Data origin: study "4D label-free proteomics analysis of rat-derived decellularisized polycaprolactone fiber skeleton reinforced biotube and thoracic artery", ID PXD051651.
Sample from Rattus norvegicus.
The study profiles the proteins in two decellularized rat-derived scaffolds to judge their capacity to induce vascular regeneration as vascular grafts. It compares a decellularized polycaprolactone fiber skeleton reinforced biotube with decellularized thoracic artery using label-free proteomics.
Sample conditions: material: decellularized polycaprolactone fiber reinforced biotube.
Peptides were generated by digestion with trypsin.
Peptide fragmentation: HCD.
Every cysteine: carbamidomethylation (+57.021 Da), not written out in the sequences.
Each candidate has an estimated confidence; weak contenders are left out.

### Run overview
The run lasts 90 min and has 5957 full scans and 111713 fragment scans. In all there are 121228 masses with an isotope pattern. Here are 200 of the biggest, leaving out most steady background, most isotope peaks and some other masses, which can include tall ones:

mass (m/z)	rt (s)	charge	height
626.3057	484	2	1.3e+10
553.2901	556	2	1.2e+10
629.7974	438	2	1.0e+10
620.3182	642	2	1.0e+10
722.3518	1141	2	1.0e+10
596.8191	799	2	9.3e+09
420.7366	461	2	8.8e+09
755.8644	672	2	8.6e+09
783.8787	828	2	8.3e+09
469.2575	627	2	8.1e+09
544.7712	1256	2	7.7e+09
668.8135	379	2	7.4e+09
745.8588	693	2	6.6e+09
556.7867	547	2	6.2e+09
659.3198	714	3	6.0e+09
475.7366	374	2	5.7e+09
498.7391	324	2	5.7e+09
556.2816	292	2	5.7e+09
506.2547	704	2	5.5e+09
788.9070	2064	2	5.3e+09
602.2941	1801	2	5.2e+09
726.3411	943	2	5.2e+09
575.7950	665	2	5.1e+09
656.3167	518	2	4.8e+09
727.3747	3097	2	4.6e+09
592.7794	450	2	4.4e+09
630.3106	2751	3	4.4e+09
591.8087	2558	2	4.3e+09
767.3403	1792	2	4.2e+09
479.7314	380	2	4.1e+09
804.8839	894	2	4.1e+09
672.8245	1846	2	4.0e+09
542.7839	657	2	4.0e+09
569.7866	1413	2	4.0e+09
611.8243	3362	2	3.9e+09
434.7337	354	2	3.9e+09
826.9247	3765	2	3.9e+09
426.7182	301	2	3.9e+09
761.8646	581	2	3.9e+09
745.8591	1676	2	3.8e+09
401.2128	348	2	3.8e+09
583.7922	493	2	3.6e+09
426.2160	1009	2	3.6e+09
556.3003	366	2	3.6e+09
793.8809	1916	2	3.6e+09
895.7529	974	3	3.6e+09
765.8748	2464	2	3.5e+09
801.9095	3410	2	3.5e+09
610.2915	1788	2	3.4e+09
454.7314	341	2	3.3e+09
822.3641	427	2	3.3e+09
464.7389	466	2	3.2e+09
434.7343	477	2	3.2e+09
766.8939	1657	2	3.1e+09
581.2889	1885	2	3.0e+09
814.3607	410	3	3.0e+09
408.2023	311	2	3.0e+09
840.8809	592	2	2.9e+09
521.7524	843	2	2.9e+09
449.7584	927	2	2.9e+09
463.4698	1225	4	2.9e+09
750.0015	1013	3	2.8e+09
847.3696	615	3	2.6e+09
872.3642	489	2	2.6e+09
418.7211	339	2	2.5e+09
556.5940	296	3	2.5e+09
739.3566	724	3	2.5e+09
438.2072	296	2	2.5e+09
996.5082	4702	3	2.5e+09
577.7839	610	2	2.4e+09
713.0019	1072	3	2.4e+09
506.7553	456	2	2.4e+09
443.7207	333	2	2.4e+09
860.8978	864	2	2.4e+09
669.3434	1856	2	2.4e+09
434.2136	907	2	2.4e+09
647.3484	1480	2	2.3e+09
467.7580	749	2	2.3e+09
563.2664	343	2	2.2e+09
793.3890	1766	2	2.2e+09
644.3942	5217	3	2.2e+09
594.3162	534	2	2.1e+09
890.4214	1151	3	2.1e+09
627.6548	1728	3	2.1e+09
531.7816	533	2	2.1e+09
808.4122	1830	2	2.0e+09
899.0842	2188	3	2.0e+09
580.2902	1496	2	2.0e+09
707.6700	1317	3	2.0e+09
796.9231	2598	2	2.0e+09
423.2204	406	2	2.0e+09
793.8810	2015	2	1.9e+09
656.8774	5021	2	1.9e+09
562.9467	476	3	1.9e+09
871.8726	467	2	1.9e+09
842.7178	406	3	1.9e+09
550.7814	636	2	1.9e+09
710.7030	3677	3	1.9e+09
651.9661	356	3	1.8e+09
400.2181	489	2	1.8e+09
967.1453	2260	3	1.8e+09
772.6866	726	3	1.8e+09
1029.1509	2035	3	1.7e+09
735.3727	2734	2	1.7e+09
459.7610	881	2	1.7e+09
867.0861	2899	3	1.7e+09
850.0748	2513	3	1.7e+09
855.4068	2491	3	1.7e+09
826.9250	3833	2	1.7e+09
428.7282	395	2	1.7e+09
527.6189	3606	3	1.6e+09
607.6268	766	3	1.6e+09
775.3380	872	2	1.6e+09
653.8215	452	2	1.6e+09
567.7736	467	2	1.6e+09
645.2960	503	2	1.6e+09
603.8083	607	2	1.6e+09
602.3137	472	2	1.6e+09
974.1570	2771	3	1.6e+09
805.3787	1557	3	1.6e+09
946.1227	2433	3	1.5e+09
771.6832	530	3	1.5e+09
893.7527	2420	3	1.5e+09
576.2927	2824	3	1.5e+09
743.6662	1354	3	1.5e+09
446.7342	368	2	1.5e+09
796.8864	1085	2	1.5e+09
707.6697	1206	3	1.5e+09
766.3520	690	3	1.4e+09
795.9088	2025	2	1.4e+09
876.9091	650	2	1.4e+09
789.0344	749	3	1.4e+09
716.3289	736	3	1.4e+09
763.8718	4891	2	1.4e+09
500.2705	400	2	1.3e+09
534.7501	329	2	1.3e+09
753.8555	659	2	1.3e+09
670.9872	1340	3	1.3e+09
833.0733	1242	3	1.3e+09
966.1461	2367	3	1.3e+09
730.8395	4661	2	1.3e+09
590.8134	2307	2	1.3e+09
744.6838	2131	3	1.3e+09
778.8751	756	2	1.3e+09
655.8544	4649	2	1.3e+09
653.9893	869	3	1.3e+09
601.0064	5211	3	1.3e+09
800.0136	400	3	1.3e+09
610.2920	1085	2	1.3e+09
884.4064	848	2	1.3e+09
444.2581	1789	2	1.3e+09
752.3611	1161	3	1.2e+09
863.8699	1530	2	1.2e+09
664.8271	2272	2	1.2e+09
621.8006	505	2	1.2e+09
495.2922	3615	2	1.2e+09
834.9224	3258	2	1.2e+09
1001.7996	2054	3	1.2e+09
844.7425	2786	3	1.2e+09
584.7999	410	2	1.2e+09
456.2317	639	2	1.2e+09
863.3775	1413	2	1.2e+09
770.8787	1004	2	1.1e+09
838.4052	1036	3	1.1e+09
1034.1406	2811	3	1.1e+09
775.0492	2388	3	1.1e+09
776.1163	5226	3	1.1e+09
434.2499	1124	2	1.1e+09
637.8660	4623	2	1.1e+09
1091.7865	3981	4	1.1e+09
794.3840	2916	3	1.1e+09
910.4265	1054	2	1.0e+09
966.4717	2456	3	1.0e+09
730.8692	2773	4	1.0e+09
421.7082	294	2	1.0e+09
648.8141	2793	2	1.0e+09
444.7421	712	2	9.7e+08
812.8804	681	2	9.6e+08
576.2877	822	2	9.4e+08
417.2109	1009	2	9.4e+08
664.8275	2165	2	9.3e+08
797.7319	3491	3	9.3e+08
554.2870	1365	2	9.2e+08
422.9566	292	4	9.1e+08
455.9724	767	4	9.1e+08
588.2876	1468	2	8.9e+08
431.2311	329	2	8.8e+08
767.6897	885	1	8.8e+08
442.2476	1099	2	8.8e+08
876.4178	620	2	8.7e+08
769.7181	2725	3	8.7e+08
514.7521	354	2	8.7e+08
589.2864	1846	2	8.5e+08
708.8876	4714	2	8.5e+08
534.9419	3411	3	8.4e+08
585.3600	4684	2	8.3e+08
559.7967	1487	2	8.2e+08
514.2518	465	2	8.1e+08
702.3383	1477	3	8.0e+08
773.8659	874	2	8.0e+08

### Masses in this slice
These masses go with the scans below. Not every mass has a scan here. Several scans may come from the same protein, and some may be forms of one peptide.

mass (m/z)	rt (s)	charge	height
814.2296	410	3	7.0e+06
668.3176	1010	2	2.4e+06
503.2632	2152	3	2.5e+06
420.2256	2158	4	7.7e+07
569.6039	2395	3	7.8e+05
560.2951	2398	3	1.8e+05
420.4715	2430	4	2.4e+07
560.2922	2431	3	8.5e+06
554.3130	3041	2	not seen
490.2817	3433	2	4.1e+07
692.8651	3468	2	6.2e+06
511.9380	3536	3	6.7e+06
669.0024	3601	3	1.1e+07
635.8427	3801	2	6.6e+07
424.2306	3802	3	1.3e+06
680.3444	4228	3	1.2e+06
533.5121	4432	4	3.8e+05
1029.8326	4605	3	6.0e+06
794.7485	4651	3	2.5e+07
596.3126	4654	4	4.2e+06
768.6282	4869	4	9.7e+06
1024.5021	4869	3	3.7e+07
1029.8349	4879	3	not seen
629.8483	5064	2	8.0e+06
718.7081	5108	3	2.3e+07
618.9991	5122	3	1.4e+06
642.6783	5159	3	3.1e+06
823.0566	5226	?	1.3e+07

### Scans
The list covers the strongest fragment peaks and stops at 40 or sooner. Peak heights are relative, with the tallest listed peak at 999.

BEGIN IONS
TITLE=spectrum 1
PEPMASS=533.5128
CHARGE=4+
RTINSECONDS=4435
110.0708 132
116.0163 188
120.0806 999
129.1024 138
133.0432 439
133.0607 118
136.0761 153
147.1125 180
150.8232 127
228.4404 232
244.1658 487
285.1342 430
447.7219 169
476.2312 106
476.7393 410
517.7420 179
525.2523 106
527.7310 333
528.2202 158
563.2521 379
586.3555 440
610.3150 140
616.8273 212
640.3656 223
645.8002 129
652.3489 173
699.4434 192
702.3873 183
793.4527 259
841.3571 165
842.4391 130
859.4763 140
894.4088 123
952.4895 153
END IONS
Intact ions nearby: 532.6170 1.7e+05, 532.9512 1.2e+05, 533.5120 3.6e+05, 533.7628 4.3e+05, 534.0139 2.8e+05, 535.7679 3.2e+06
Interpretation: FHPEHFVCAFCLTQLPK, probability 99%
From: Leupaxin (Lpxn, A0A8I5YCK6)
Fragment assignments: {"120.0806": "F immonium", "244.1658": "y2", "586.3555": "y5", "133.0432": "C(cam) immonium", "285.1342": "b2", "563.2521": "b9++", "527.7310": "b8++", "699.4434": "y6", "147.1125": "y1", "447.7219": "b7++", "859.4763": "y7", "129.1024": "y1-H2O", "110.0708": "H immonium", "842.4391": "y7-NH3"}

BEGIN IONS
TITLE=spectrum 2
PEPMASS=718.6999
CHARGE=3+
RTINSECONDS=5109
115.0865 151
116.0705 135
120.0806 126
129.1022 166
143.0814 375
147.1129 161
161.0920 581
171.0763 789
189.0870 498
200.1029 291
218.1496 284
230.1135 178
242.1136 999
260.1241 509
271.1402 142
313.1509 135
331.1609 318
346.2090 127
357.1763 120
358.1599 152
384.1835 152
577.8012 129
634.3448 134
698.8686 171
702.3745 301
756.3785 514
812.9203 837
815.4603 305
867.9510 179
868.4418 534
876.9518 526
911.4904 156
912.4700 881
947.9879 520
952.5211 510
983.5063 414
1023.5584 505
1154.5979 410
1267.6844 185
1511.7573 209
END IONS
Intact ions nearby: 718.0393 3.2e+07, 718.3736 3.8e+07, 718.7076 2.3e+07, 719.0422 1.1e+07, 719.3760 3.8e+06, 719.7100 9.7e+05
Interpretation: TSAAAQLDELMAHLNELQAK, probability 99%
From: Leupaxin (Lpxn, A0A8I5YCK6)
Fragment assignments: {"242.1136": "b3-H2O", "912.4700": "y16++", "812.9203": "y14++", "171.0763": "b2-H2O", "161.0920": "a2", "868.4418": "y15-NH3++", "876.9518": "y15++", "947.9879": "y17++", "756.3785": "y13++", "952.5211": "y8", "260.1241": "b3", "1023.5584": "y9", "189.0870": "b2", "983.5063": "y18++", "1154.5979": "y10", "143.0814": "internal AA", "331.1609": "b4", "815.4603": "y7", "702.3745": "y6", "200.1029": "internal AQ", "218.1496": "y2", "1511.7573": "y13", "1267.6844": "y11", "867.9510": "y15-H2O++", "230.1135": "internal SAA", "698.8686": "y12++", "129.1022": "y1-H2O", "147.1129": "y1", "384.1835": "b5-H2O", "358.1599": "internal LDE", "115.0865": "internal AA-CO", "271.1402": "internal AAQ", "313.1509": "b4-H2O", "634.3448": "y11++", "577.8012": "y10++", "346.2090": "y3", "357.1763": "internal QLD"}

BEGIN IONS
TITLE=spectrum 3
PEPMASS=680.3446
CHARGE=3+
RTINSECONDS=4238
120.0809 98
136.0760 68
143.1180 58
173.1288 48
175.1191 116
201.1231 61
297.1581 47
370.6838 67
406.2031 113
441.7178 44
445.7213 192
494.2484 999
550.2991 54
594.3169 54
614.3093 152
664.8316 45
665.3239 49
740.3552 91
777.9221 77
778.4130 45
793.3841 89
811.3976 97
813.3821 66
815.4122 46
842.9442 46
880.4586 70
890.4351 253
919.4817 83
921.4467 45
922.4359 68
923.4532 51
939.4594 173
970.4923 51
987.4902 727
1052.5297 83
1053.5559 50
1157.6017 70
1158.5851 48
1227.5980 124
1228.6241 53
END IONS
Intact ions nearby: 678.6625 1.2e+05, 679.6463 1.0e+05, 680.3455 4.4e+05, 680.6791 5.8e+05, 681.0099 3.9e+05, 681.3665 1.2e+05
Interpretation: LSQDPAQAAGLPPQDFLDR, probability 99%
From: Cytoskeleton-associated protein 4 (Ckap4, D3ZH41)
Fragment assignments: {"494.2484": "y8++", "987.4902": "y8", "890.4351": "y7", "445.7213": "y7++", "939.4594": "b10", "175.1191": "y1", "120.0809": "F immonium", "811.3976": "b8", "740.3552": "b7", "793.3841": "y6", "1052.5297": "b11", "1157.6017": "y10", "922.4359": "b10-NH3", "201.1231": "b2", "550.2991": "y4", "1228.6241": "y11", "665.3239": "y5", "173.1288": "a2", "297.1581": "internal PAQ", "921.4467": "b10-H2O"}

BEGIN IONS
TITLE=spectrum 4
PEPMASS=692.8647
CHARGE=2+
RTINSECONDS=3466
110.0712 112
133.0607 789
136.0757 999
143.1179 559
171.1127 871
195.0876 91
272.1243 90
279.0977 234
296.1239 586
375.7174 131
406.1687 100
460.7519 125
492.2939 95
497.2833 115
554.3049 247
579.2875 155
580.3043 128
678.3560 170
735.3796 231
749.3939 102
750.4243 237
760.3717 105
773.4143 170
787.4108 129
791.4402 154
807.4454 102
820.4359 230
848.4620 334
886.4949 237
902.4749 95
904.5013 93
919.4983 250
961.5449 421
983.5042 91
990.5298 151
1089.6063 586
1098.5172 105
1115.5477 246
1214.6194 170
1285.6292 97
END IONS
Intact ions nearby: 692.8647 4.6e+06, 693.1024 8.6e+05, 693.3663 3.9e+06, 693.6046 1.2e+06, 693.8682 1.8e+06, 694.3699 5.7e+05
Interpretation: VAVNDVHLLQYN, probability 99%
From: Galectin-3 (Lgals3, P08699)
Fragment assignments: {"136.0757": "Y immonium", "171.1127": "b2", "133.0607": "y1", "296.1239": "y2", "1089.6063": "b10", "143.1179": "a2", "961.5449": "b9", "848.4620": "b8", "1115.5477": "y9", "279.0977": "y2-NH3", "735.3796": "b7", "1214.6194": "y10", "787.4108": "y6", "580.3043": "b6-H2O", "110.0712": "H immonium", "1098.5172": "y9-NH3", "406.1687": "y3-H2O", "492.2939": "internal HLLQ"}

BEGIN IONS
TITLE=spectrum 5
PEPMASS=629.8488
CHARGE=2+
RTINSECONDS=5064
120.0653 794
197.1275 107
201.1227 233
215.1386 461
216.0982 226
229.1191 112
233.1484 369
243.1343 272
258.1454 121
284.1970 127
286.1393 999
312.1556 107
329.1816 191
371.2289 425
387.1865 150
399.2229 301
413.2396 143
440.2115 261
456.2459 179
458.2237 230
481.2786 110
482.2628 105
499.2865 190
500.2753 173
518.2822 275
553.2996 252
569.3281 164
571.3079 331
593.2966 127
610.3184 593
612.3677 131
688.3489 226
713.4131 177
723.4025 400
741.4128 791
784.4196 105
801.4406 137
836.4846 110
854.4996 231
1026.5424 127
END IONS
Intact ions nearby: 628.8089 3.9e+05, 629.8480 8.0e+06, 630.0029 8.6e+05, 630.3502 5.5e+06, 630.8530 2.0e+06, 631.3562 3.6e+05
Interpretation: EISQLGIIGDIT, probability 99%
From: Galectin-3 (Lgals3, P08699)
Fragment assignments: {"286.1393": "internal IGD", "120.0653": "y1", "741.4128": "b7", "610.3184": "b6-H2O", "215.1386": "a2", "723.4025": "b7-H2O", "233.1484": "y2", "571.3079": "b5", "399.2229": "internal IIGD", "518.2822": "y5", "243.1343": "b2", "440.2115": "b4-H2O", "553.2996": "b5-H2O", "201.1227": "internal IS", "854.4996": "b8", "458.2237": "b4", "216.0982": "internal SQ", "329.1816": "internal ISQ", "713.4131": "a7", "500.2753": "y5-H2O", "387.1865": "y4-H2O", "1026.5424": "b10", "284.1970": "internal LGI", "229.1191": "internal DI", "836.4846": "b8-H2O", "312.1556": "b3-H2O"}

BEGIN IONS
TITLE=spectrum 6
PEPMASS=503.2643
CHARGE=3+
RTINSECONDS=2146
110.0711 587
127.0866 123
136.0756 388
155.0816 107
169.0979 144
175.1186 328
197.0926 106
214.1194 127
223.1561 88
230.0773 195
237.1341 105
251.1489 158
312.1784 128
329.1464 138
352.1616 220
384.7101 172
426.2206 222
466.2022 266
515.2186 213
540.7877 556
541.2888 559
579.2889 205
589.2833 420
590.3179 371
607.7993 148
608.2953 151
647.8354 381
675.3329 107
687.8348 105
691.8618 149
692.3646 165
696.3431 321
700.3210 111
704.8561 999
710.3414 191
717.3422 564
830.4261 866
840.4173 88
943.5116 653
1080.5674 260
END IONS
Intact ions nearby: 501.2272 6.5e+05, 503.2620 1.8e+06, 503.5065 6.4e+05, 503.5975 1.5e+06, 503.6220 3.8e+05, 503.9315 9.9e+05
Interpretation: VNDVHLLQYNHR, probability 99%
From: Galectin-3 (Lgals3, P08699)
Fragment assignments: {"704.8561": "y11++", "830.4261": "y6", "943.5116": "y7", "110.0711": "H immonium", "717.3422": "y5", "541.2888": "y8++ isotope", "540.7877": "y8++", "589.2833": "y4", "136.0756": "Y immonium", "647.8354": "y10++", "590.3179": "y9++", "175.1186": "y1", "696.3431": "y11-NH3++", "466.2022": "internal NDVH", "1080.5674": "y8", "426.2206": "y3", "352.1616": "internal DVH", "230.0773": "internal ND", "251.1489": "internal HL", "329.1464": "b3", "312.1784": "y2", "214.1194": "b2", "700.3210": "y5-NH3", "197.0926": "b2-NH3", "237.1341": "internal VH", "223.1561": "internal HL-CO"}

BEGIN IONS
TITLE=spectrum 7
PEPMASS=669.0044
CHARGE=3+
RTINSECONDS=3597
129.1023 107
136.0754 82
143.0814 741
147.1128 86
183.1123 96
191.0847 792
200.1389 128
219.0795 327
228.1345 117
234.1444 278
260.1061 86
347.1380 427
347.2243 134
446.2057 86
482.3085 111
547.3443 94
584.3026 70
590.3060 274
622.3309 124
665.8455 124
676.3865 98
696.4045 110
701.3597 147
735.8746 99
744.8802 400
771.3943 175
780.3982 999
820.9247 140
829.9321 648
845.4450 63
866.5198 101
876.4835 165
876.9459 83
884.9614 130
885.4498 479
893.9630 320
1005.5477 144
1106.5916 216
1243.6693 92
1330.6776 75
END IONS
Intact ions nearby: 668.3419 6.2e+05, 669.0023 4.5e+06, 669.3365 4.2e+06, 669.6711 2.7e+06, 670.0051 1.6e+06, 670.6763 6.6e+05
Interpretation: SMQVASASHTESLESLLSK, probability 99%
From: Cytoskeleton-associated protein 4 (Ckap4, D3ZH41)
Fragment assignments: {"780.3982": "y15++", "191.0847": "a2", "829.9321": "y16++", "885.4498": "y17-NH3++", "347.1380": "b3", "744.8802": "y14++", "219.0795": "b2", "893.9630": "y17++", "234.1444": "y2", "1106.5916": "y10", "771.3943": "y15-H2O++", "701.3597": "y13++", "1005.5477": "y9", "820.9247": "y16-H2O++", "347.2243": "y3", "884.9614": "y17-H2O++", "200.1389": "internal QV-CO", "665.8455": "y12++", "622.3309": "y11++", "228.1345": "internal QV", "129.1023": "y1-H2O", "735.8746": "y14-H2O++", "676.3865": "y6", "547.3443": "y5", "260.1061": "internal MQ", "446.2057": "b4", "147.1128": "y1", "1330.6776": "y12"}

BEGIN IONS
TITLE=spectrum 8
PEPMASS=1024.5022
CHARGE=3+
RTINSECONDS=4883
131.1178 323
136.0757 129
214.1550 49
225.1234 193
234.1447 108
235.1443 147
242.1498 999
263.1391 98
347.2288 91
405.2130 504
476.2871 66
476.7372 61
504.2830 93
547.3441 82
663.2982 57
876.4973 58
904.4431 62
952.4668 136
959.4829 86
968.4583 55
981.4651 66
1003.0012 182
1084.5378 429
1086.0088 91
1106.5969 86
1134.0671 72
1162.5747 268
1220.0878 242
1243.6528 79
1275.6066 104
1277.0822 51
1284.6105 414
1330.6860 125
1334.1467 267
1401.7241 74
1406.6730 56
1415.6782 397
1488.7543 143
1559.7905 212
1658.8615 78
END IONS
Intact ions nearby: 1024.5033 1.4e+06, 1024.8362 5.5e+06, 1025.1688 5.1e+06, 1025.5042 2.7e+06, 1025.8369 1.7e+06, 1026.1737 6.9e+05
Against scan 7, the neutral mass is about 1066.49 Da heavier. Recurring here: scan 7's y2, y3, y5, y10 and y12.
Interpretation: LQYVEDGVYSMQVASASHTESLESLLSK, probability 99%
From: Cytoskeleton-associated protein 4 (Ckap4, D3ZH41)
Fragment assignments: {"242.1498": "b2", "405.2130": "b3", "1084.5378": "y20++", "1284.6105": "y24++", "1415.6782": "y26++", "1162.5747": "y22++", "1334.1467": "y25++", "1220.0878": "y23++", "1559.7905": "y15", "225.1234": "b2-NH3", "1003.0012": "y19++", "235.1443": "internal YV-CO", "1488.7543": "y14", "136.0757": "Y immonium", "1330.6860": "y12", "234.1447": "y2", "1275.6066": "y24-H2O++", "263.1391": "internal YV", "504.2830": "b4", "347.2288": "y3", "1106.5969": "y10", "959.4829": "y18++", "547.3441": "y5", "1243.6528": "y11", "1658.8615": "y16", "1401.7241": "y13", "1134.0671": "y21++", "476.2871": "a4", "904.4431": "b8", "876.4973": "y8", "1406.6730": "y26-H2O++", "214.1550": "a2"}

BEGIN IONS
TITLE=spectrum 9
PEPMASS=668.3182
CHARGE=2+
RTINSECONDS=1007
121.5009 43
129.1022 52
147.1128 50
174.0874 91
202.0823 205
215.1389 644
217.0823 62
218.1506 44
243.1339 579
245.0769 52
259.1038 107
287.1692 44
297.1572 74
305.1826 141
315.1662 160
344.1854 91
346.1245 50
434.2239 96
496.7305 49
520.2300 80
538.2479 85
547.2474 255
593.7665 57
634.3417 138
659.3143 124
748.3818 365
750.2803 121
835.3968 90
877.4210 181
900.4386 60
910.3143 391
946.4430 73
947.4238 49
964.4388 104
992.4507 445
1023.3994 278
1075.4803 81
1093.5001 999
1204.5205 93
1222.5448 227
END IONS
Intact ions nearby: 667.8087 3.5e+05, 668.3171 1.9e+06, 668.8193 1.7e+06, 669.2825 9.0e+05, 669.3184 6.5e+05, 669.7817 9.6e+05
Interpretation: IETN[Deamidated]ENSLESAK, probability 99%
From: Cytoskeleton-associated protein 4 (Ckap4, D3ZH41)
Fragment assignments: {"1093.5001": "y10", "215.1389": "a2", "243.1339": "b2", "992.4507": "y9", "748.3818": "y7", "547.2474": "y10++", "1222.5448": "y11", "202.0823": "internal NS", "877.4210": "y8", "315.1662": "internal NSL", "305.1826": "y3", "634.3417": "y6", "659.3143": "precursor-H2O++", "434.2239": "y4", "1204.5205": "y11-H2O", "174.0874": "internal NS-CO", "344.1854": "b3", "538.2479": "y10-H2O++", "1075.4803": "y10-H2O", "297.1572": "internal NSL-H2O", "217.0823": "internal TN[Deamidated]", "245.0769": "internal N[Deamidated]E", "129.1022": "y1-H2O", "346.1245": "internal ETN[Deamidated]", "147.1128": "y1", "496.7305": "y9++", "218.1506": "y2", "287.1692": "y3-H2O"}

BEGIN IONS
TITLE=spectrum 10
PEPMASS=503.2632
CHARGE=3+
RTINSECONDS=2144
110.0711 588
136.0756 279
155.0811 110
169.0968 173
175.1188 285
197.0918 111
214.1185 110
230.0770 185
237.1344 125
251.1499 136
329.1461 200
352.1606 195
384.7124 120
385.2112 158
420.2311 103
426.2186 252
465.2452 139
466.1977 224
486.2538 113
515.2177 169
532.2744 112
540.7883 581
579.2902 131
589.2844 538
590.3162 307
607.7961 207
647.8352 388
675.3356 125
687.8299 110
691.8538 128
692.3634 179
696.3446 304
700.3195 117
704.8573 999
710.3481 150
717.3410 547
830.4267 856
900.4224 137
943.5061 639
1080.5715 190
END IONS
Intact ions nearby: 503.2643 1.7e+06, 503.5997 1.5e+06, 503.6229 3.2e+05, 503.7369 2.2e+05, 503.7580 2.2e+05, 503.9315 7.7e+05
Same precursor as scan 6 and at about the same time. Shared peaks include scan 6's y4, y5, y6, y7, y8, y8++, y10++ and y11++.
Interpretation: VNDVHLLQYNHR, probability 99%
From: Galectin-3 (Lgals3, P08699)
Fragment assignments: {"704.8573": "y11++", "830.4267": "y6", "943.5061": "y7", "110.0711": "H immonium", "540.7883": "y8++", "717.3410": "y5", "589.2844": "y4", "647.8352": "y10++", "696.3446": "y11-NH3++", "175.1188": "y1", "136.0756": "Y immonium", "426.2186": "y3", "329.1461": "b3", "352.1606": "internal DVH", "1080.5715": "y8", "230.0770": "internal ND", "465.2452": "internal DVHL", "251.1499": "internal HL", "237.1344": "internal VH", "700.3195": "y5-NH3", "532.2744": "y8-NH3++", "197.0918": "b2-NH3", "214.1185": "b2"}

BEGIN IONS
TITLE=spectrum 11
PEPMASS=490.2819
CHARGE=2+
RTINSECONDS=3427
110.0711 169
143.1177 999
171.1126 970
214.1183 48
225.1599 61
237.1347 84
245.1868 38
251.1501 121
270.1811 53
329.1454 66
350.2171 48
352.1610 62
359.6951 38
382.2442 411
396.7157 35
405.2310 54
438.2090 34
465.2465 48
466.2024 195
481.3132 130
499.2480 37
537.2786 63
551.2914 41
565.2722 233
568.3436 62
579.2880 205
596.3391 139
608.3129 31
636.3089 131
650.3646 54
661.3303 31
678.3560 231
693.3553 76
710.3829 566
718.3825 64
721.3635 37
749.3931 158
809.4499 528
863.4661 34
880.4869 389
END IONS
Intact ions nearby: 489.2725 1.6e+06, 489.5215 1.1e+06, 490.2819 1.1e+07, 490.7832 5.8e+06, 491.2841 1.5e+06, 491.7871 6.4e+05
Compared with scan 4, this peptide measures about 405.17 Da lighter. Recurring here: scan 4's b2. Moved by the same mass: scan 4's y6 to 382.2442 (y3 here), y9 to 710.3829 (y6 here), y10 to 809.4499 (y7 here).
Interpretation: VAVNDVHLL, probability 99%
From: Galectin-3 (Lgals3, P08699)
Fragment assignments: {"143.1177": "a2", "171.1126": "b2", "710.3829": "y6", "809.4499": "y7", "382.2442": "y3", "880.4869": "y8", "466.2024": "internal NDVH", "110.0711": "H immonium", "596.3391": "y5", "481.3132": "y4", "251.1501": "internal HL", "237.1347": "internal VH", "693.3553": "y6-NH3", "329.1454": "internal VND", "352.1610": "internal DVH", "405.2310": "y7++", "270.1811": "b3", "465.2465": "internal DVHL", "350.2171": "internal VHL", "214.1183": "internal VN", "245.1868": "y2", "499.2480": "b5", "396.7157": "y7-NH3++", "863.4661": "y8-NH3"}

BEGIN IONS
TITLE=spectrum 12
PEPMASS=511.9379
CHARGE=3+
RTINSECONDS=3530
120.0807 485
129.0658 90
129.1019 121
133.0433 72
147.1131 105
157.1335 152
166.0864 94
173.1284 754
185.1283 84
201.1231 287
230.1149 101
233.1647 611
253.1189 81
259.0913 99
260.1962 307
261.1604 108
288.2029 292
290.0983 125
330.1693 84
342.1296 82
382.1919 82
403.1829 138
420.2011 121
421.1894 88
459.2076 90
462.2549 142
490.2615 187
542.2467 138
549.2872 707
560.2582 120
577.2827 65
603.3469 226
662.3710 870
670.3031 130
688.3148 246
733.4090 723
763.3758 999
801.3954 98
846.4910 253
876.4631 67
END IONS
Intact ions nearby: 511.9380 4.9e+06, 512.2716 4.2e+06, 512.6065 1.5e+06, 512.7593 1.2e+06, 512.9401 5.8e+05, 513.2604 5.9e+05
Interpretation: SLEETQLALSSDLK, probability 99%
From: Cytoskeleton-associated protein 4 (Ckap4, D3ZH41)
Fragment assignments: {"662.3710": "y6", "173.1284": "a2", "733.4090": "y7", "549.2872": "y5", "260.1962": "y2", "201.1231": "b2", "846.4910": "y8", "688.3148": "b6", "157.1335": "internal LA-CO", "462.2549": "y4", "403.1829": "internal LSSD", "542.2467": "b5-H2O", "670.3031": "b6-H2O", "290.0983": "internal SSD", "129.1019": "y1-H2O", "560.2582": "b5", "147.1131": "y1", "230.1149": "internal TQ", "259.0913": "internal EE", "801.3954": "b7", "459.2076": "b4", "185.1283": "internal LA", "330.1693": "b3"}

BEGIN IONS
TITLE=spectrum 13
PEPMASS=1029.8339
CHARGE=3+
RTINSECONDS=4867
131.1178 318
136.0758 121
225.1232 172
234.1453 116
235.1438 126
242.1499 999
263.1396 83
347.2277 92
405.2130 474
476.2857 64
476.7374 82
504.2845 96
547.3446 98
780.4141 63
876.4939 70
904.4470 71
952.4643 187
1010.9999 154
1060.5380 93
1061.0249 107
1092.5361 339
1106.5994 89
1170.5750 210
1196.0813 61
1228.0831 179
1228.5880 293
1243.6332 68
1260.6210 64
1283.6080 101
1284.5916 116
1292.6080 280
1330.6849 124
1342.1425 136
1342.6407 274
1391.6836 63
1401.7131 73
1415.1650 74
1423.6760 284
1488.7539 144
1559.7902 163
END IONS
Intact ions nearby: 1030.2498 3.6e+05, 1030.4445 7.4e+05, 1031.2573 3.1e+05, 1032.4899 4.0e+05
Against scan 8, the neutral mass is about 16.00 Da heavier. Shared peaks include scan 8's y3, y5, y8, y10, y12, y13, y14 and y15. Shifted by that mass, divided by the ion's charge: scan 8's y19++ to 1010.9999, y20++ to 1092.5361, y22++ to 1170.5750, y23++ to 1228.0831, y24++ to 1292.6080.
Interpretation: LQYVEDGVYSM[Oxidation]QVASASHTESLESLLSK, probability 99%
From: Cytoskeleton-associated protein 4 (Ckap4, D3ZH41)
Fragment assignments: {"242.1499": "b2", "405.2130": "b3", "1092.5361": "y20++", "1228.5880": "y23++ isotope", "1423.6760": "y26++", "1292.6080": "y24++", "1342.6407": "y25++ isotope", "1170.5750": "y22++", "1228.0831": "y23++", "225.1232": "b2-NH3", "1559.7902": "y15", "1010.9999": "y19++", "1488.7539": "y14", "1342.1425": "y25++", "235.1438": "internal YV-CO", "1330.6849": "y12", "136.0758": "Y immonium", "234.1453": "y2", "1283.6080": "y24-H2O++", "547.3446": "y5", "504.2845": "b4", "347.2277": "y3", "1106.5994": "y10", "263.1396": "internal YV", "1415.1650": "y26-NH3++", "1401.7131": "y13", "904.4470": "b8", "876.4939": "y8", "476.2857": "a4", "1391.6836": "y26-CH4SO++", "1196.0813": "y23-CH4SO++"}

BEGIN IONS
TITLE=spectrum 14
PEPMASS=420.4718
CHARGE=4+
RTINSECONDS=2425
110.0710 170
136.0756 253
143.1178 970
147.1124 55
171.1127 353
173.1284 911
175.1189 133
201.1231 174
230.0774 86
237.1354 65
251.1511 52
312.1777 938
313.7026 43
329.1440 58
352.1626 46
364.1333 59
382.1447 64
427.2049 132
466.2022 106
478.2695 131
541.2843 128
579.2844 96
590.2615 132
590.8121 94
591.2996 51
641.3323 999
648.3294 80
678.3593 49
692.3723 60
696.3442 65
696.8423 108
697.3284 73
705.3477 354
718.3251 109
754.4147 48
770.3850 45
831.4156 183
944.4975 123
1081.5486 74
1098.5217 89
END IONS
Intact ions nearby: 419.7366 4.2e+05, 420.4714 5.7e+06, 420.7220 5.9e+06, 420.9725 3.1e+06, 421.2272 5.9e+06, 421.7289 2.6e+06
Relative to scan 4, this peptide measures about 294.14 Da heavier. Shared peaks include that scan's b2. Moved by the same mass: scan 4's y1 to 427.2049 (y3 here), y2 to 590.2615 (y4 here), y6 to 1081.5486 (y8 here).
Interpretation: VAVNDVHLLQYN[Deamidated]HR, probability 99%
From: Galectin-3 (Lgals3, P08699)
Fragment assignments: {"143.1178": "a2", "312.1777": "y2", "705.3477": "y11++", "171.1127": "b2", "136.0756": "Y immonium", "831.4156": "y6", "110.0710": "H immonium", "175.1189": "y1", "427.2049": "y3", "590.2615": "y4", "541.2843": "y8++", "944.4975": "y7", "718.3251": "y5", "696.8423": "y11-NH3++", "466.2022": "internal NDVH", "590.8121": "y9++", "230.0774": "internal ND", "648.3294": "y10++", "1081.5486": "y8", "237.1354": "internal VH", "696.3442": "y11-H2O++", "329.1440": "internal VND", "251.1511": "internal HL", "352.1626": "internal DVH"}

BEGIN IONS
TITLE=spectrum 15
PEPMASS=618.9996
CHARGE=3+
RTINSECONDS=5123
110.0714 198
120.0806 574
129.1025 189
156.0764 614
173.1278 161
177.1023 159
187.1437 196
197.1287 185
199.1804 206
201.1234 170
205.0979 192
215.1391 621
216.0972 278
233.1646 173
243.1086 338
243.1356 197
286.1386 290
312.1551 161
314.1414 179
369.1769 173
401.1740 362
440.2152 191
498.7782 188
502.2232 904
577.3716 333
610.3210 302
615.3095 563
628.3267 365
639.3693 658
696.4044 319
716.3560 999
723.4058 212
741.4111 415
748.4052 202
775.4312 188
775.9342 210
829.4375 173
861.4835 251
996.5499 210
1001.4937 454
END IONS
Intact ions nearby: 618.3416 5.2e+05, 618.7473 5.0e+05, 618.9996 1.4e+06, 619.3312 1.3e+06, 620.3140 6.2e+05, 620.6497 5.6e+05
Compared with scan 5, this peptide measures about 596.29 Da heavier. The peaks in common include scan 5's b2 and b7. Shifted by that mass: that scan's y1 to 716.3560 (y7 here), y2 to 829.4375 (y8 here).
Interpretation: EISQLGIIGDITLTSASH, probability 99%
From: Galectin-3 (Lgals3, P08699)
Fragment assignments: {"716.3560": "y7", "502.2232": "y5", "215.1391": "a2", "156.0764": "y1", "615.3095": "y6", "1001.4937": "y10", "741.4111": "b7", "628.3267": "b6", "401.1740": "y4", "243.1086": "y2", "610.3210": "b6-H2O", "286.1386": "internal IGD", "216.0972": "internal SQ", "723.4058": "b7-H2O", "110.0714": "H immonium", "243.1356": "b2", "440.2152": "b4-H2O", "314.1414": "y3", "829.4375": "y8", "201.1234": "internal IS", "173.1278": "internal IS-CO", "312.1551": "b3-H2O"}

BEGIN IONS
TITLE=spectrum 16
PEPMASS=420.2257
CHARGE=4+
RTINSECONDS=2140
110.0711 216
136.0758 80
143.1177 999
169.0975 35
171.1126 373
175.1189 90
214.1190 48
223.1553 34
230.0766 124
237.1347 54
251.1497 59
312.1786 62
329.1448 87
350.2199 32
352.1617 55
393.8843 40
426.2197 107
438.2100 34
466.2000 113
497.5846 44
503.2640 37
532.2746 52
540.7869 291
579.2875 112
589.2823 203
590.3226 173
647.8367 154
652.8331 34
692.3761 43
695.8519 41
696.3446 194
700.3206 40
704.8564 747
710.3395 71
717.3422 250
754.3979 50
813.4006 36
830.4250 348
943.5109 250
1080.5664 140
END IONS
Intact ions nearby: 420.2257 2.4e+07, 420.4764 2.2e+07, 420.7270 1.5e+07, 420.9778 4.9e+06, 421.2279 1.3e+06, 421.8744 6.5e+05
Relative to scan 14, this peptide measures about 0.98 Da lighter. Recurring here: scan 14's b2, y1 and y2. Shifted by that mass: scan 14's y3 to 426.2197, y4 to 589.2823, y5 to 717.3422, y6 to 830.4250, y7 to 943.5109.
Interpretation: VAVNDVHLLQYNHR, probability 99%
From: Galectin-3 (Lgals3, P08699)
Fragment assignments: {"143.1177": "a2", "704.8564": "y11++", "171.1126": "b2", "830.4250": "y6", "540.7869": "y8++", "943.5109": "y7", "717.3422": "y5", "110.0711": "H immonium", "589.2823": "y4", "696.3446": "y11-NH3++", "590.3226": "y9++", "647.8367": "y10++", "1080.5664": "y8", "230.0766": "internal ND", "426.2197": "y3", "175.1189": "y1", "329.1448": "internal VND", "136.0758": "Y immonium", "312.1786": "y2", "251.1497": "internal HL", "352.1617": "internal DVH", "237.1347": "internal VH", "532.2746": "y8-NH3++", "754.3979": "y12++", "214.1190": "internal VN", "695.8519": "y11-H2O++", "393.8843": "y9+++", "700.3206": "y5-NH3", "503.2640": "y12+++", "813.4006": "y6-NH3", "223.1553": "internal HL-CO", "350.2199": "internal VHL"}

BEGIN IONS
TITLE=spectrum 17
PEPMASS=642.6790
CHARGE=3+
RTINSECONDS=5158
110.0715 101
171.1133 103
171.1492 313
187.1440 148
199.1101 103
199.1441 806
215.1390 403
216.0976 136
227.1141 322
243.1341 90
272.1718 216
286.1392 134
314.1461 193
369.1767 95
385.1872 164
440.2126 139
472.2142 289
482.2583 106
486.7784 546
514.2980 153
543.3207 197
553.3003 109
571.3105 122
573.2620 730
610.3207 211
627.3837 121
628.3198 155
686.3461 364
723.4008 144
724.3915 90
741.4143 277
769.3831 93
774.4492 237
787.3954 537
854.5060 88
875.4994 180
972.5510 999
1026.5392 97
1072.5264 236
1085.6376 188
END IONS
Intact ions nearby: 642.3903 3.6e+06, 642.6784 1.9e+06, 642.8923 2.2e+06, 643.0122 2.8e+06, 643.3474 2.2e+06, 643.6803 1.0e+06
Against scan 15, this peptide measures about 71.04 Da heavier. Shared peaks include scan 15's b2 and b7. Shifted by that mass: that scan's y1 to 227.1141 (y2 here), y2 to 314.1461 (y3 here), y3 to 385.1872 (y4 here), y4 to 472.2142 (y5 here), y5 to 573.2620 (y6 here).
Interpretation: EISQLGIIGDITLTSASHA, probability 99%
From: Galectin-3 (Lgals3, P08699)
Fragment assignments: {"573.2620": "y6", "787.3954": "y8", "215.1390": "a2", "686.3461": "y7", "227.1141": "y2", "472.2142": "y5", "741.4143": "b7", "1072.5264": "y11", "610.3207": "b6-H2O", "314.1461": "y3", "385.1872": "y4", "723.4008": "b7-H2O", "440.2126": "b4-H2O", "216.0976": "internal SQ", "286.1392": "internal IGD", "571.3105": "b5", "553.3003": "b5-H2O", "171.1133": "internal LG", "110.0715": "H immonium", "1026.5392": "b10", "769.3831": "y8-H2O", "243.1341": "b2", "724.3915": "b7-NH3", "854.5060": "b8"}

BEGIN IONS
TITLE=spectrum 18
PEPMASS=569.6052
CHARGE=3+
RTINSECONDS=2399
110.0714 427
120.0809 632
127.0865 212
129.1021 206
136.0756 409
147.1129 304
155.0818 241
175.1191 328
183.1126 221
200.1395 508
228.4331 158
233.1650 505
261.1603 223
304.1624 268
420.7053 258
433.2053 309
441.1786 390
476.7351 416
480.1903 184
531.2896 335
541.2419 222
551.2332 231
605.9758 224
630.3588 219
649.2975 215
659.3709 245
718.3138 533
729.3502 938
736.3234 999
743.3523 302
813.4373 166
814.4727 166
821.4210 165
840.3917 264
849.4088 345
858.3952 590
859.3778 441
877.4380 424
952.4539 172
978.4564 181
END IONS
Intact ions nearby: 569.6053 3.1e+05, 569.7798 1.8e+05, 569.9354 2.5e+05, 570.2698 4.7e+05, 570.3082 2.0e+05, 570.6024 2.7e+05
Interpretation: ERDFTSLENT[Dehydrated]VEER, probability 85%
From: Cytoskeleton-associated protein 4 (Ckap4, D3ZH41)
Fragment assignments: {"736.3234": "b6", "729.3502": "y6", "120.0809": "F immonium", "858.3952": "y7", "718.3138": "b6-H2O", "849.4088": "b7", "175.1191": "y1", "433.2053": "y3", "304.1624": "y2", "840.3917": "y7-H2O", "183.1126": "internal T[Dehydrated]V", "649.2975": "b5", "978.4564": "b8", "821.4210": "a7"}

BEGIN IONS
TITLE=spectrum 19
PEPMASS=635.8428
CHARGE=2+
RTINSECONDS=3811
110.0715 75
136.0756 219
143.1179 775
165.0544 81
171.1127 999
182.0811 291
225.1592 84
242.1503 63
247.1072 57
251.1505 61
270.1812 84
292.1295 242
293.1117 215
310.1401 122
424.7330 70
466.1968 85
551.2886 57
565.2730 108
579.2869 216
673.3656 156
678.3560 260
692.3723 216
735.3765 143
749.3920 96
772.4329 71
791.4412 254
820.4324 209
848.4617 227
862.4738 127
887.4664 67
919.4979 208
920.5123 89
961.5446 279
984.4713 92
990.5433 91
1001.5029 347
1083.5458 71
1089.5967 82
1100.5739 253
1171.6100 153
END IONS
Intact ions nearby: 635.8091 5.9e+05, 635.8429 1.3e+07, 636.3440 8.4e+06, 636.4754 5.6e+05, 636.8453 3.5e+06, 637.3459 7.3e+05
Relative to scan 4, this peptide measures about 114.04 Da lighter. Recurring here: scan 4's b2, b7, b8, b9 and b10. Shifted by that mass: scan 4's y2 to 182.0811 (y1 here), y6 to 673.3656 (y5 here), y9 to 1001.5029 (y8 here), y10 to 1100.5739 (y9 here).
Interpretation: VAVNDVHLLQY, probability 99%
From: Galectin-3 (Lgals3, P08699)
Fragment assignments: {"171.1127": "b2", "143.1179": "a2", "1001.5029": "y8", "182.0811": "y1", "961.5446": "b9", "1100.5739": "y9", "292.1295": "y2-H2O", "848.4617": "b8", "136.0756": "Y immonium", "293.1117": "y2-NH3", "673.3656": "y5", "1171.6100": "y10", "735.3765": "b7", "310.1401": "y2", "984.4713": "y8-NH3", "270.1812": "b3", "1089.5967": "b10", "110.0715": "H immonium", "772.4329": "y6", "1083.5458": "y9-NH3", "424.7330": "b8++", "887.4664": "y7", "242.1503": "internal LQ", "251.1505": "internal HL"}

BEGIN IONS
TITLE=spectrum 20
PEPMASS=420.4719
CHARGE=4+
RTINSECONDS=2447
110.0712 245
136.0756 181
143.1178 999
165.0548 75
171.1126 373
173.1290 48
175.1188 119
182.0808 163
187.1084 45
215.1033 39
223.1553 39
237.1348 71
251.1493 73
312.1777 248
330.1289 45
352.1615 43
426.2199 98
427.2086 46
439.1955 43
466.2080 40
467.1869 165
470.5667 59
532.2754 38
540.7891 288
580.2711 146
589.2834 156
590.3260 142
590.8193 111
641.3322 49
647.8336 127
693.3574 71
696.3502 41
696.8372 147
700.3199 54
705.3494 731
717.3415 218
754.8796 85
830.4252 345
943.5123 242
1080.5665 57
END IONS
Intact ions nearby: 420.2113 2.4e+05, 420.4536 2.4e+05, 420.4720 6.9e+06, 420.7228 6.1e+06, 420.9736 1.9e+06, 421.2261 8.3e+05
Same precursor as scan 14 and at about the same time. A modification may sit on another residue here, which would move the fragments between the two sites. Recurring here: that scan's b2, y1, y2 and y11++.
Interpretation: VAVN[Deamidated]DVHLLQYNHR, probability 99%
From: Galectin-3 (Lgals3, P08699)
Fragment assignments: {"143.1178": "a2", "705.3494": "y11++", "171.1126": "b2", "830.4252": "y6", "540.7891": "y8++", "312.1777": "y2", "110.0712": "H immonium", "943.5123": "y7", "717.3415": "y5", "136.0756": "Y immonium", "467.1869": "internal N[Deamidated]DVH", "589.2834": "y4", "696.8372": "y11-NH3++", "590.3260": "y9++", "647.8336": "y10++", "175.1188": "y1", "426.2199": "y3", "754.8796": "y12++", "251.1493": "internal HL", "237.1348": "internal VH", "470.5667": "y11+++", "1080.5665": "y8", "700.3199": "y5-NH3", "330.1289": "internal VN[Deamidated]D", "187.1084": "internal VN[Deamidated]-CO", "352.1615": "internal DVH", "696.3502": "y11-H2O++", "223.1553": "internal HL-CO", "215.1033": "internal VN[Deamidated]", "532.2754": "y8-NH3++"}

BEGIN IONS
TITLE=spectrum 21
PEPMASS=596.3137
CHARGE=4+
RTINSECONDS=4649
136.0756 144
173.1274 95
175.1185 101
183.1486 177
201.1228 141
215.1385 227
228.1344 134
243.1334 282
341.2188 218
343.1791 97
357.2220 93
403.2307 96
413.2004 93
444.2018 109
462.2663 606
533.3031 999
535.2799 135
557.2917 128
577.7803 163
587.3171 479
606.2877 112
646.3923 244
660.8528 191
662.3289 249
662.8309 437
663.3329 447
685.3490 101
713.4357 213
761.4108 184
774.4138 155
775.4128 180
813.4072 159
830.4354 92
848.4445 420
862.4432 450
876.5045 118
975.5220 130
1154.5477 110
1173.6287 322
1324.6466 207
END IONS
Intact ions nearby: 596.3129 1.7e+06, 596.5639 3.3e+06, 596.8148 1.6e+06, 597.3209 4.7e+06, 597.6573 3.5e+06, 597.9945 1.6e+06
Interpretation: LAM[Oxidation]LQEHVESLGPISDLASTVR, probability 90%
From: Cytoskeleton-associated protein 4 (Ckap4, D3ZH41)
Fragment assignments: {"533.3031": "y5", "462.2663": "y4", "663.3329": "b12++ isotope", "662.8309": "b12++", "848.4445": "y8", "646.3923": "y6", "1324.6466": "b12", "761.4108": "y7", "775.4128": "b7-CH4SO", "577.7803": "b10++", "201.1228": "internal SL", "1154.5477": "b10", "175.1185": "y1", "173.1274": "internal SL-CO", "357.2220": "y3-H2O", "413.2004": "internal PISD", "830.4354": "y8-H2O"}

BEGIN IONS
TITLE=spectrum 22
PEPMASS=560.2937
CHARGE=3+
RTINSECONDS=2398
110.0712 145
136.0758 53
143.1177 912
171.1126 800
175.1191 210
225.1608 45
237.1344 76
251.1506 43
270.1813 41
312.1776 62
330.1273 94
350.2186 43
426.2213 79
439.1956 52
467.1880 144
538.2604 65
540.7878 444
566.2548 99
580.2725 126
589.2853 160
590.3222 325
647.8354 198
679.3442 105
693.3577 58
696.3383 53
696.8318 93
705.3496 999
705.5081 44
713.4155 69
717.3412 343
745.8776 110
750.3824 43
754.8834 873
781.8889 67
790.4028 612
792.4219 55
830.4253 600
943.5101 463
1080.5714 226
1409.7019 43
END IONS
The same neutral mass as scan 20, in a different charge state. Shared peaks include scan 20's y6, y7, y8, y8++, y9++, y10++, y11++ and y12++.
Interpretation: VAVN[Deamidated]DVHLLQYNHR, probability 99%
From: Galectin-3 (Lgals3, P08699)
Fragment assignments: {"705.3496": "y11++", "143.1177": "a2", "754.8834": "y12++", "171.1126": "b2", "790.4028": "y13++", "830.4253": "y6", "943.5101": "y7", "540.7878": "y8++", "717.3412": "y5", "590.3222": "y9++", "1080.5714": "y8", "175.1191": "y1", "647.8354": "y10++", "589.2853": "y4", "110.0712": "H immonium", "467.1880": "internal N[Deamidated]DVH", "745.8776": "y12-H2O++", "330.1273": "internal VN[Deamidated]D", "696.8318": "y11-NH3++", "426.2213": "y3", "237.1344": "internal VH", "781.8889": "y13-NH3++", "312.1776": "y2", "696.3383": "y11-H2O++", "136.0758": "Y immonium", "1409.7019": "y11", "350.2186": "internal VHL", "251.1506": "internal HL", "270.1813": "b3"}

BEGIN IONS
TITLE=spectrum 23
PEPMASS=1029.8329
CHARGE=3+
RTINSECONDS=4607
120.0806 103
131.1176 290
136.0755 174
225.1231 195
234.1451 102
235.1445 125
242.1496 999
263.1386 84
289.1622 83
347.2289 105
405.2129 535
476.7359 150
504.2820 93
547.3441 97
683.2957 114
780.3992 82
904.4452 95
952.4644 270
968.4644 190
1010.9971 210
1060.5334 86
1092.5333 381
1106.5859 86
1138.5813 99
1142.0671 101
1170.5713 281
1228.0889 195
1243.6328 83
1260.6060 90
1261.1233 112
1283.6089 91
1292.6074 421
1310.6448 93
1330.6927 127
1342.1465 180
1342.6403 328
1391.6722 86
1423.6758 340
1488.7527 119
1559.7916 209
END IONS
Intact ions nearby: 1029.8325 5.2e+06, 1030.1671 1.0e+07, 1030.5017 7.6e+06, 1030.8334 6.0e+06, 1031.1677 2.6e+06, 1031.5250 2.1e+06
Same precursor as scan 13, but 4 min earlier. Recurring here: that scan's y15, y19++, y20++, y22++, y23++, y24++, y25++ and y26++.
Interpretation: LQYVEDGVYSM[Oxidation]QVASASHTESLESLLSK, probability 99%
From: Cytoskeleton-associated protein 4 (Ckap4, D3ZH41)
Fragment assignments: {"242.1496": "b2", "405.2129": "b3", "1292.6074": "y24++", "1092.5333": "y20++", "1423.6758": "y26++", "1342.6403": "y25++ isotope", "1170.5713": "y22++", "1010.9971": "y19++", "1559.7916": "y15", "225.1231": "b2-NH3", "1228.0889": "y23++", "1342.1465": "y25++", "136.0755": "Y immonium", "1330.6927": "y12", "235.1445": "internal YV-CO", "1488.7527": "y14", "347.2289": "y3", "234.1451": "y2", "1142.0671": "y21++", "1138.5813": "y22-CH4SO++", "547.3441": "y5", "904.4452": "b8", "504.2820": "b4", "1283.6089": "y24-H2O++", "1260.6060": "y24-CH4SO++", "1106.5859": "y10", "1060.5334": "y20-CH4SO++", "1391.6722": "y26-CH4SO++", "263.1386": "internal YV", "780.3992": "y15++"}

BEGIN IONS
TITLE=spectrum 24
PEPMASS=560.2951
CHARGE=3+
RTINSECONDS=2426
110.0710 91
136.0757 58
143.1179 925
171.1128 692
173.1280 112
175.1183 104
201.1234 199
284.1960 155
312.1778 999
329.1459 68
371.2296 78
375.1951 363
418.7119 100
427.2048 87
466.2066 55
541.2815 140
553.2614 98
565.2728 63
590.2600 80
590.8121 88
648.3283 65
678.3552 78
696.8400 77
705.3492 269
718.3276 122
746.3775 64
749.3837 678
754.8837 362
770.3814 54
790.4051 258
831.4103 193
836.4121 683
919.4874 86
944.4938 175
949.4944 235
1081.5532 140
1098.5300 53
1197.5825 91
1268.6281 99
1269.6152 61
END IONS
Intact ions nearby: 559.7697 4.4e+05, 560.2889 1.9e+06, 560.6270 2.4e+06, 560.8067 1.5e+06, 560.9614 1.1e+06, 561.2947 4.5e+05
Same precursor as scan 22 and at about the same time. A modification may sit on another residue here, which would move the fragments between the two sites. The peaks in common include scan 22's b2, y1, y2, y11++, y12++ and y13++.
Interpretation: VAVNDVHLLQYN[Deamidated]HR, probability 99%
From: Galectin-3 (Lgals3, P08699)
Fragment assignments: {"312.1778": "y2", "143.1179": "a2", "171.1128": "b2", "754.8837": "y12++", "705.3492": "y11++", "790.4051": "y13++", "831.4103": "y6", "944.4938": "y7", "541.2815": "y8++", "1081.5532": "y8", "718.3276": "y5", "175.1183": "y1", "110.0710": "H immonium", "590.8121": "y9++", "427.2048": "y3", "696.8400": "y11-NH3++", "329.1459": "internal VND", "648.3283": "y10++", "746.3775": "y12-NH3++", "136.0757": "Y immonium", "466.2066": "internal NDVH"}

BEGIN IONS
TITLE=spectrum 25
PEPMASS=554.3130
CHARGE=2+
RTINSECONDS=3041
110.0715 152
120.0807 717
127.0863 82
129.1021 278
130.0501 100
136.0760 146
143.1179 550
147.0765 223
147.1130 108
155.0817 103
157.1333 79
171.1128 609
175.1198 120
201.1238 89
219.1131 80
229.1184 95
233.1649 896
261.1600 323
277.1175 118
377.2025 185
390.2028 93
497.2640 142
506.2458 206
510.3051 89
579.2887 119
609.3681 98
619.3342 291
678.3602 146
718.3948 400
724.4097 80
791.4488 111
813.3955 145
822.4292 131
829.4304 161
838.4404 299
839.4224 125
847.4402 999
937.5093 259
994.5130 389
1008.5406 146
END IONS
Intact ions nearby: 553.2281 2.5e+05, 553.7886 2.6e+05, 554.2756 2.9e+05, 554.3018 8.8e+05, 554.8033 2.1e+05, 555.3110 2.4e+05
Relative to scan 11, the neutral mass is about 128.06 Da heavier. The peaks in common include that scan's b2. Shifted by that mass: scan 11's y3 to 510.3051 (y4 here), y4 to 609.3681 (y5 here), y5 to 724.4097 (y6 here), y6 to 838.4404 (y7 here), y7 to 937.5093 (y8 here).
Interpretation: VAVNDVHLLQ, probability 99%
From: Galectin-3 (Lgals3, P08699)
Fragment assignments: {"171.1128": "b2", "143.1179": "a2", "838.4404": "y7", "937.5093": "y8", "147.0765": "y1", "110.0715": "H immonium", "1008.5406": "y9", "130.0501": "y1-NH3", "609.3681": "y5", "510.3051": "y4", "724.4097": "y6"}

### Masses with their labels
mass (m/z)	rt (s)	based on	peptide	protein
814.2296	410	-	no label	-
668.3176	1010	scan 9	IETN[Deamidated]ENSLESAK	Ckap4
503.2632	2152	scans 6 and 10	VNDVHLLQYNHR	Lgals3
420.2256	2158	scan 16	VAVNDVHLLQYNHR	Lgals3
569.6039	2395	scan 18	ERDFTSLENT[Dehydrated]VEER	Ckap4
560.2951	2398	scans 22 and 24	VAVN[Deamidated]DVHLLQYNHR	Lgals3
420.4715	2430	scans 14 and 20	VAVNDVHLLQYN[Deamidated]HR	Lgals3
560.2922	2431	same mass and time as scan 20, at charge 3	VAVN[Deamidated]DVHLLQYNHR	Lgals3
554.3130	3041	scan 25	VAVNDVHLLQ	Lgals3
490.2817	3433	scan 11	VAVNDVHLL	Lgals3
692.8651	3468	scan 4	VAVNDVHLLQYN	Lgals3
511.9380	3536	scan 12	SLEETQLALSSDLK	Ckap4
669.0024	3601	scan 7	SMQVASASHTESLESLLSK	Ckap4
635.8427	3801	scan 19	VAVNDVHLLQY	Lgals3
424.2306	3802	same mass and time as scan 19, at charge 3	VAVNDVHLLQY	Lgals3
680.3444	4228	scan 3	LSQDPAQAAGLPPQDFLDR	Ckap4
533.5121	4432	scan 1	FHPEHFVCAFCLTQLPK	Lpxn
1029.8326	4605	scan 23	LQYVEDGVYSM[Oxidation]QVASASHTESLESLLSK	Ckap4
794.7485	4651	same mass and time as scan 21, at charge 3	LAM[Oxidation]LQEHVESLGPISDLASTVR	Ckap4
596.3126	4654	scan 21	LAM[Oxidation]LQEHVESLGPISDLASTVR	Ckap4
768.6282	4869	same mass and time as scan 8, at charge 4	LQYVEDGVYSMQVASASHTESLESLLSK	Ckap4
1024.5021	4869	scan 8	LQYVEDGVYSMQVASASHTESLESLLSK	Ckap4
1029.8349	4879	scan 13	LQYVEDGVYSM[Oxidation]QVASASHTESLESLLSK	Ckap4
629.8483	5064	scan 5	EISQLGIIGDIT	Lgals3
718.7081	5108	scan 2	TSAAAQLDELMAHLNELQAK	Lpxn
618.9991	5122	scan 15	EISQLGIIGDITLTSASH	Lgals3
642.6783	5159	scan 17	EISQLGIIGDITLTSASHA	Lgals3
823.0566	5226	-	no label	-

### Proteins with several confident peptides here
- Scans 1 and 2: 2 peptides of Leupaxin (Lpxn, A0A8I5YCK6). These scans cover residues 99-118 and 360-376 of its 398 residues.
- Scans 3, 7, 8, 9, 12, 13, 18, 21 and 23: 7 peptides of Cytoskeleton-associated protein 4 (Ckap4, D3ZH41). These scans cover residues 206-219, 393-420, 428-463, 487-505 and 540-551 of its 575 residues.
- Scans 4, 5, 6, 10, 11, 14, 15, 16, 17, 19, 20, 22, 24 and 25: 9 peptides of Galectin-3 (Lgals3, P08699). These scans cover residues 223-236 and 242-260 of its 262 residues.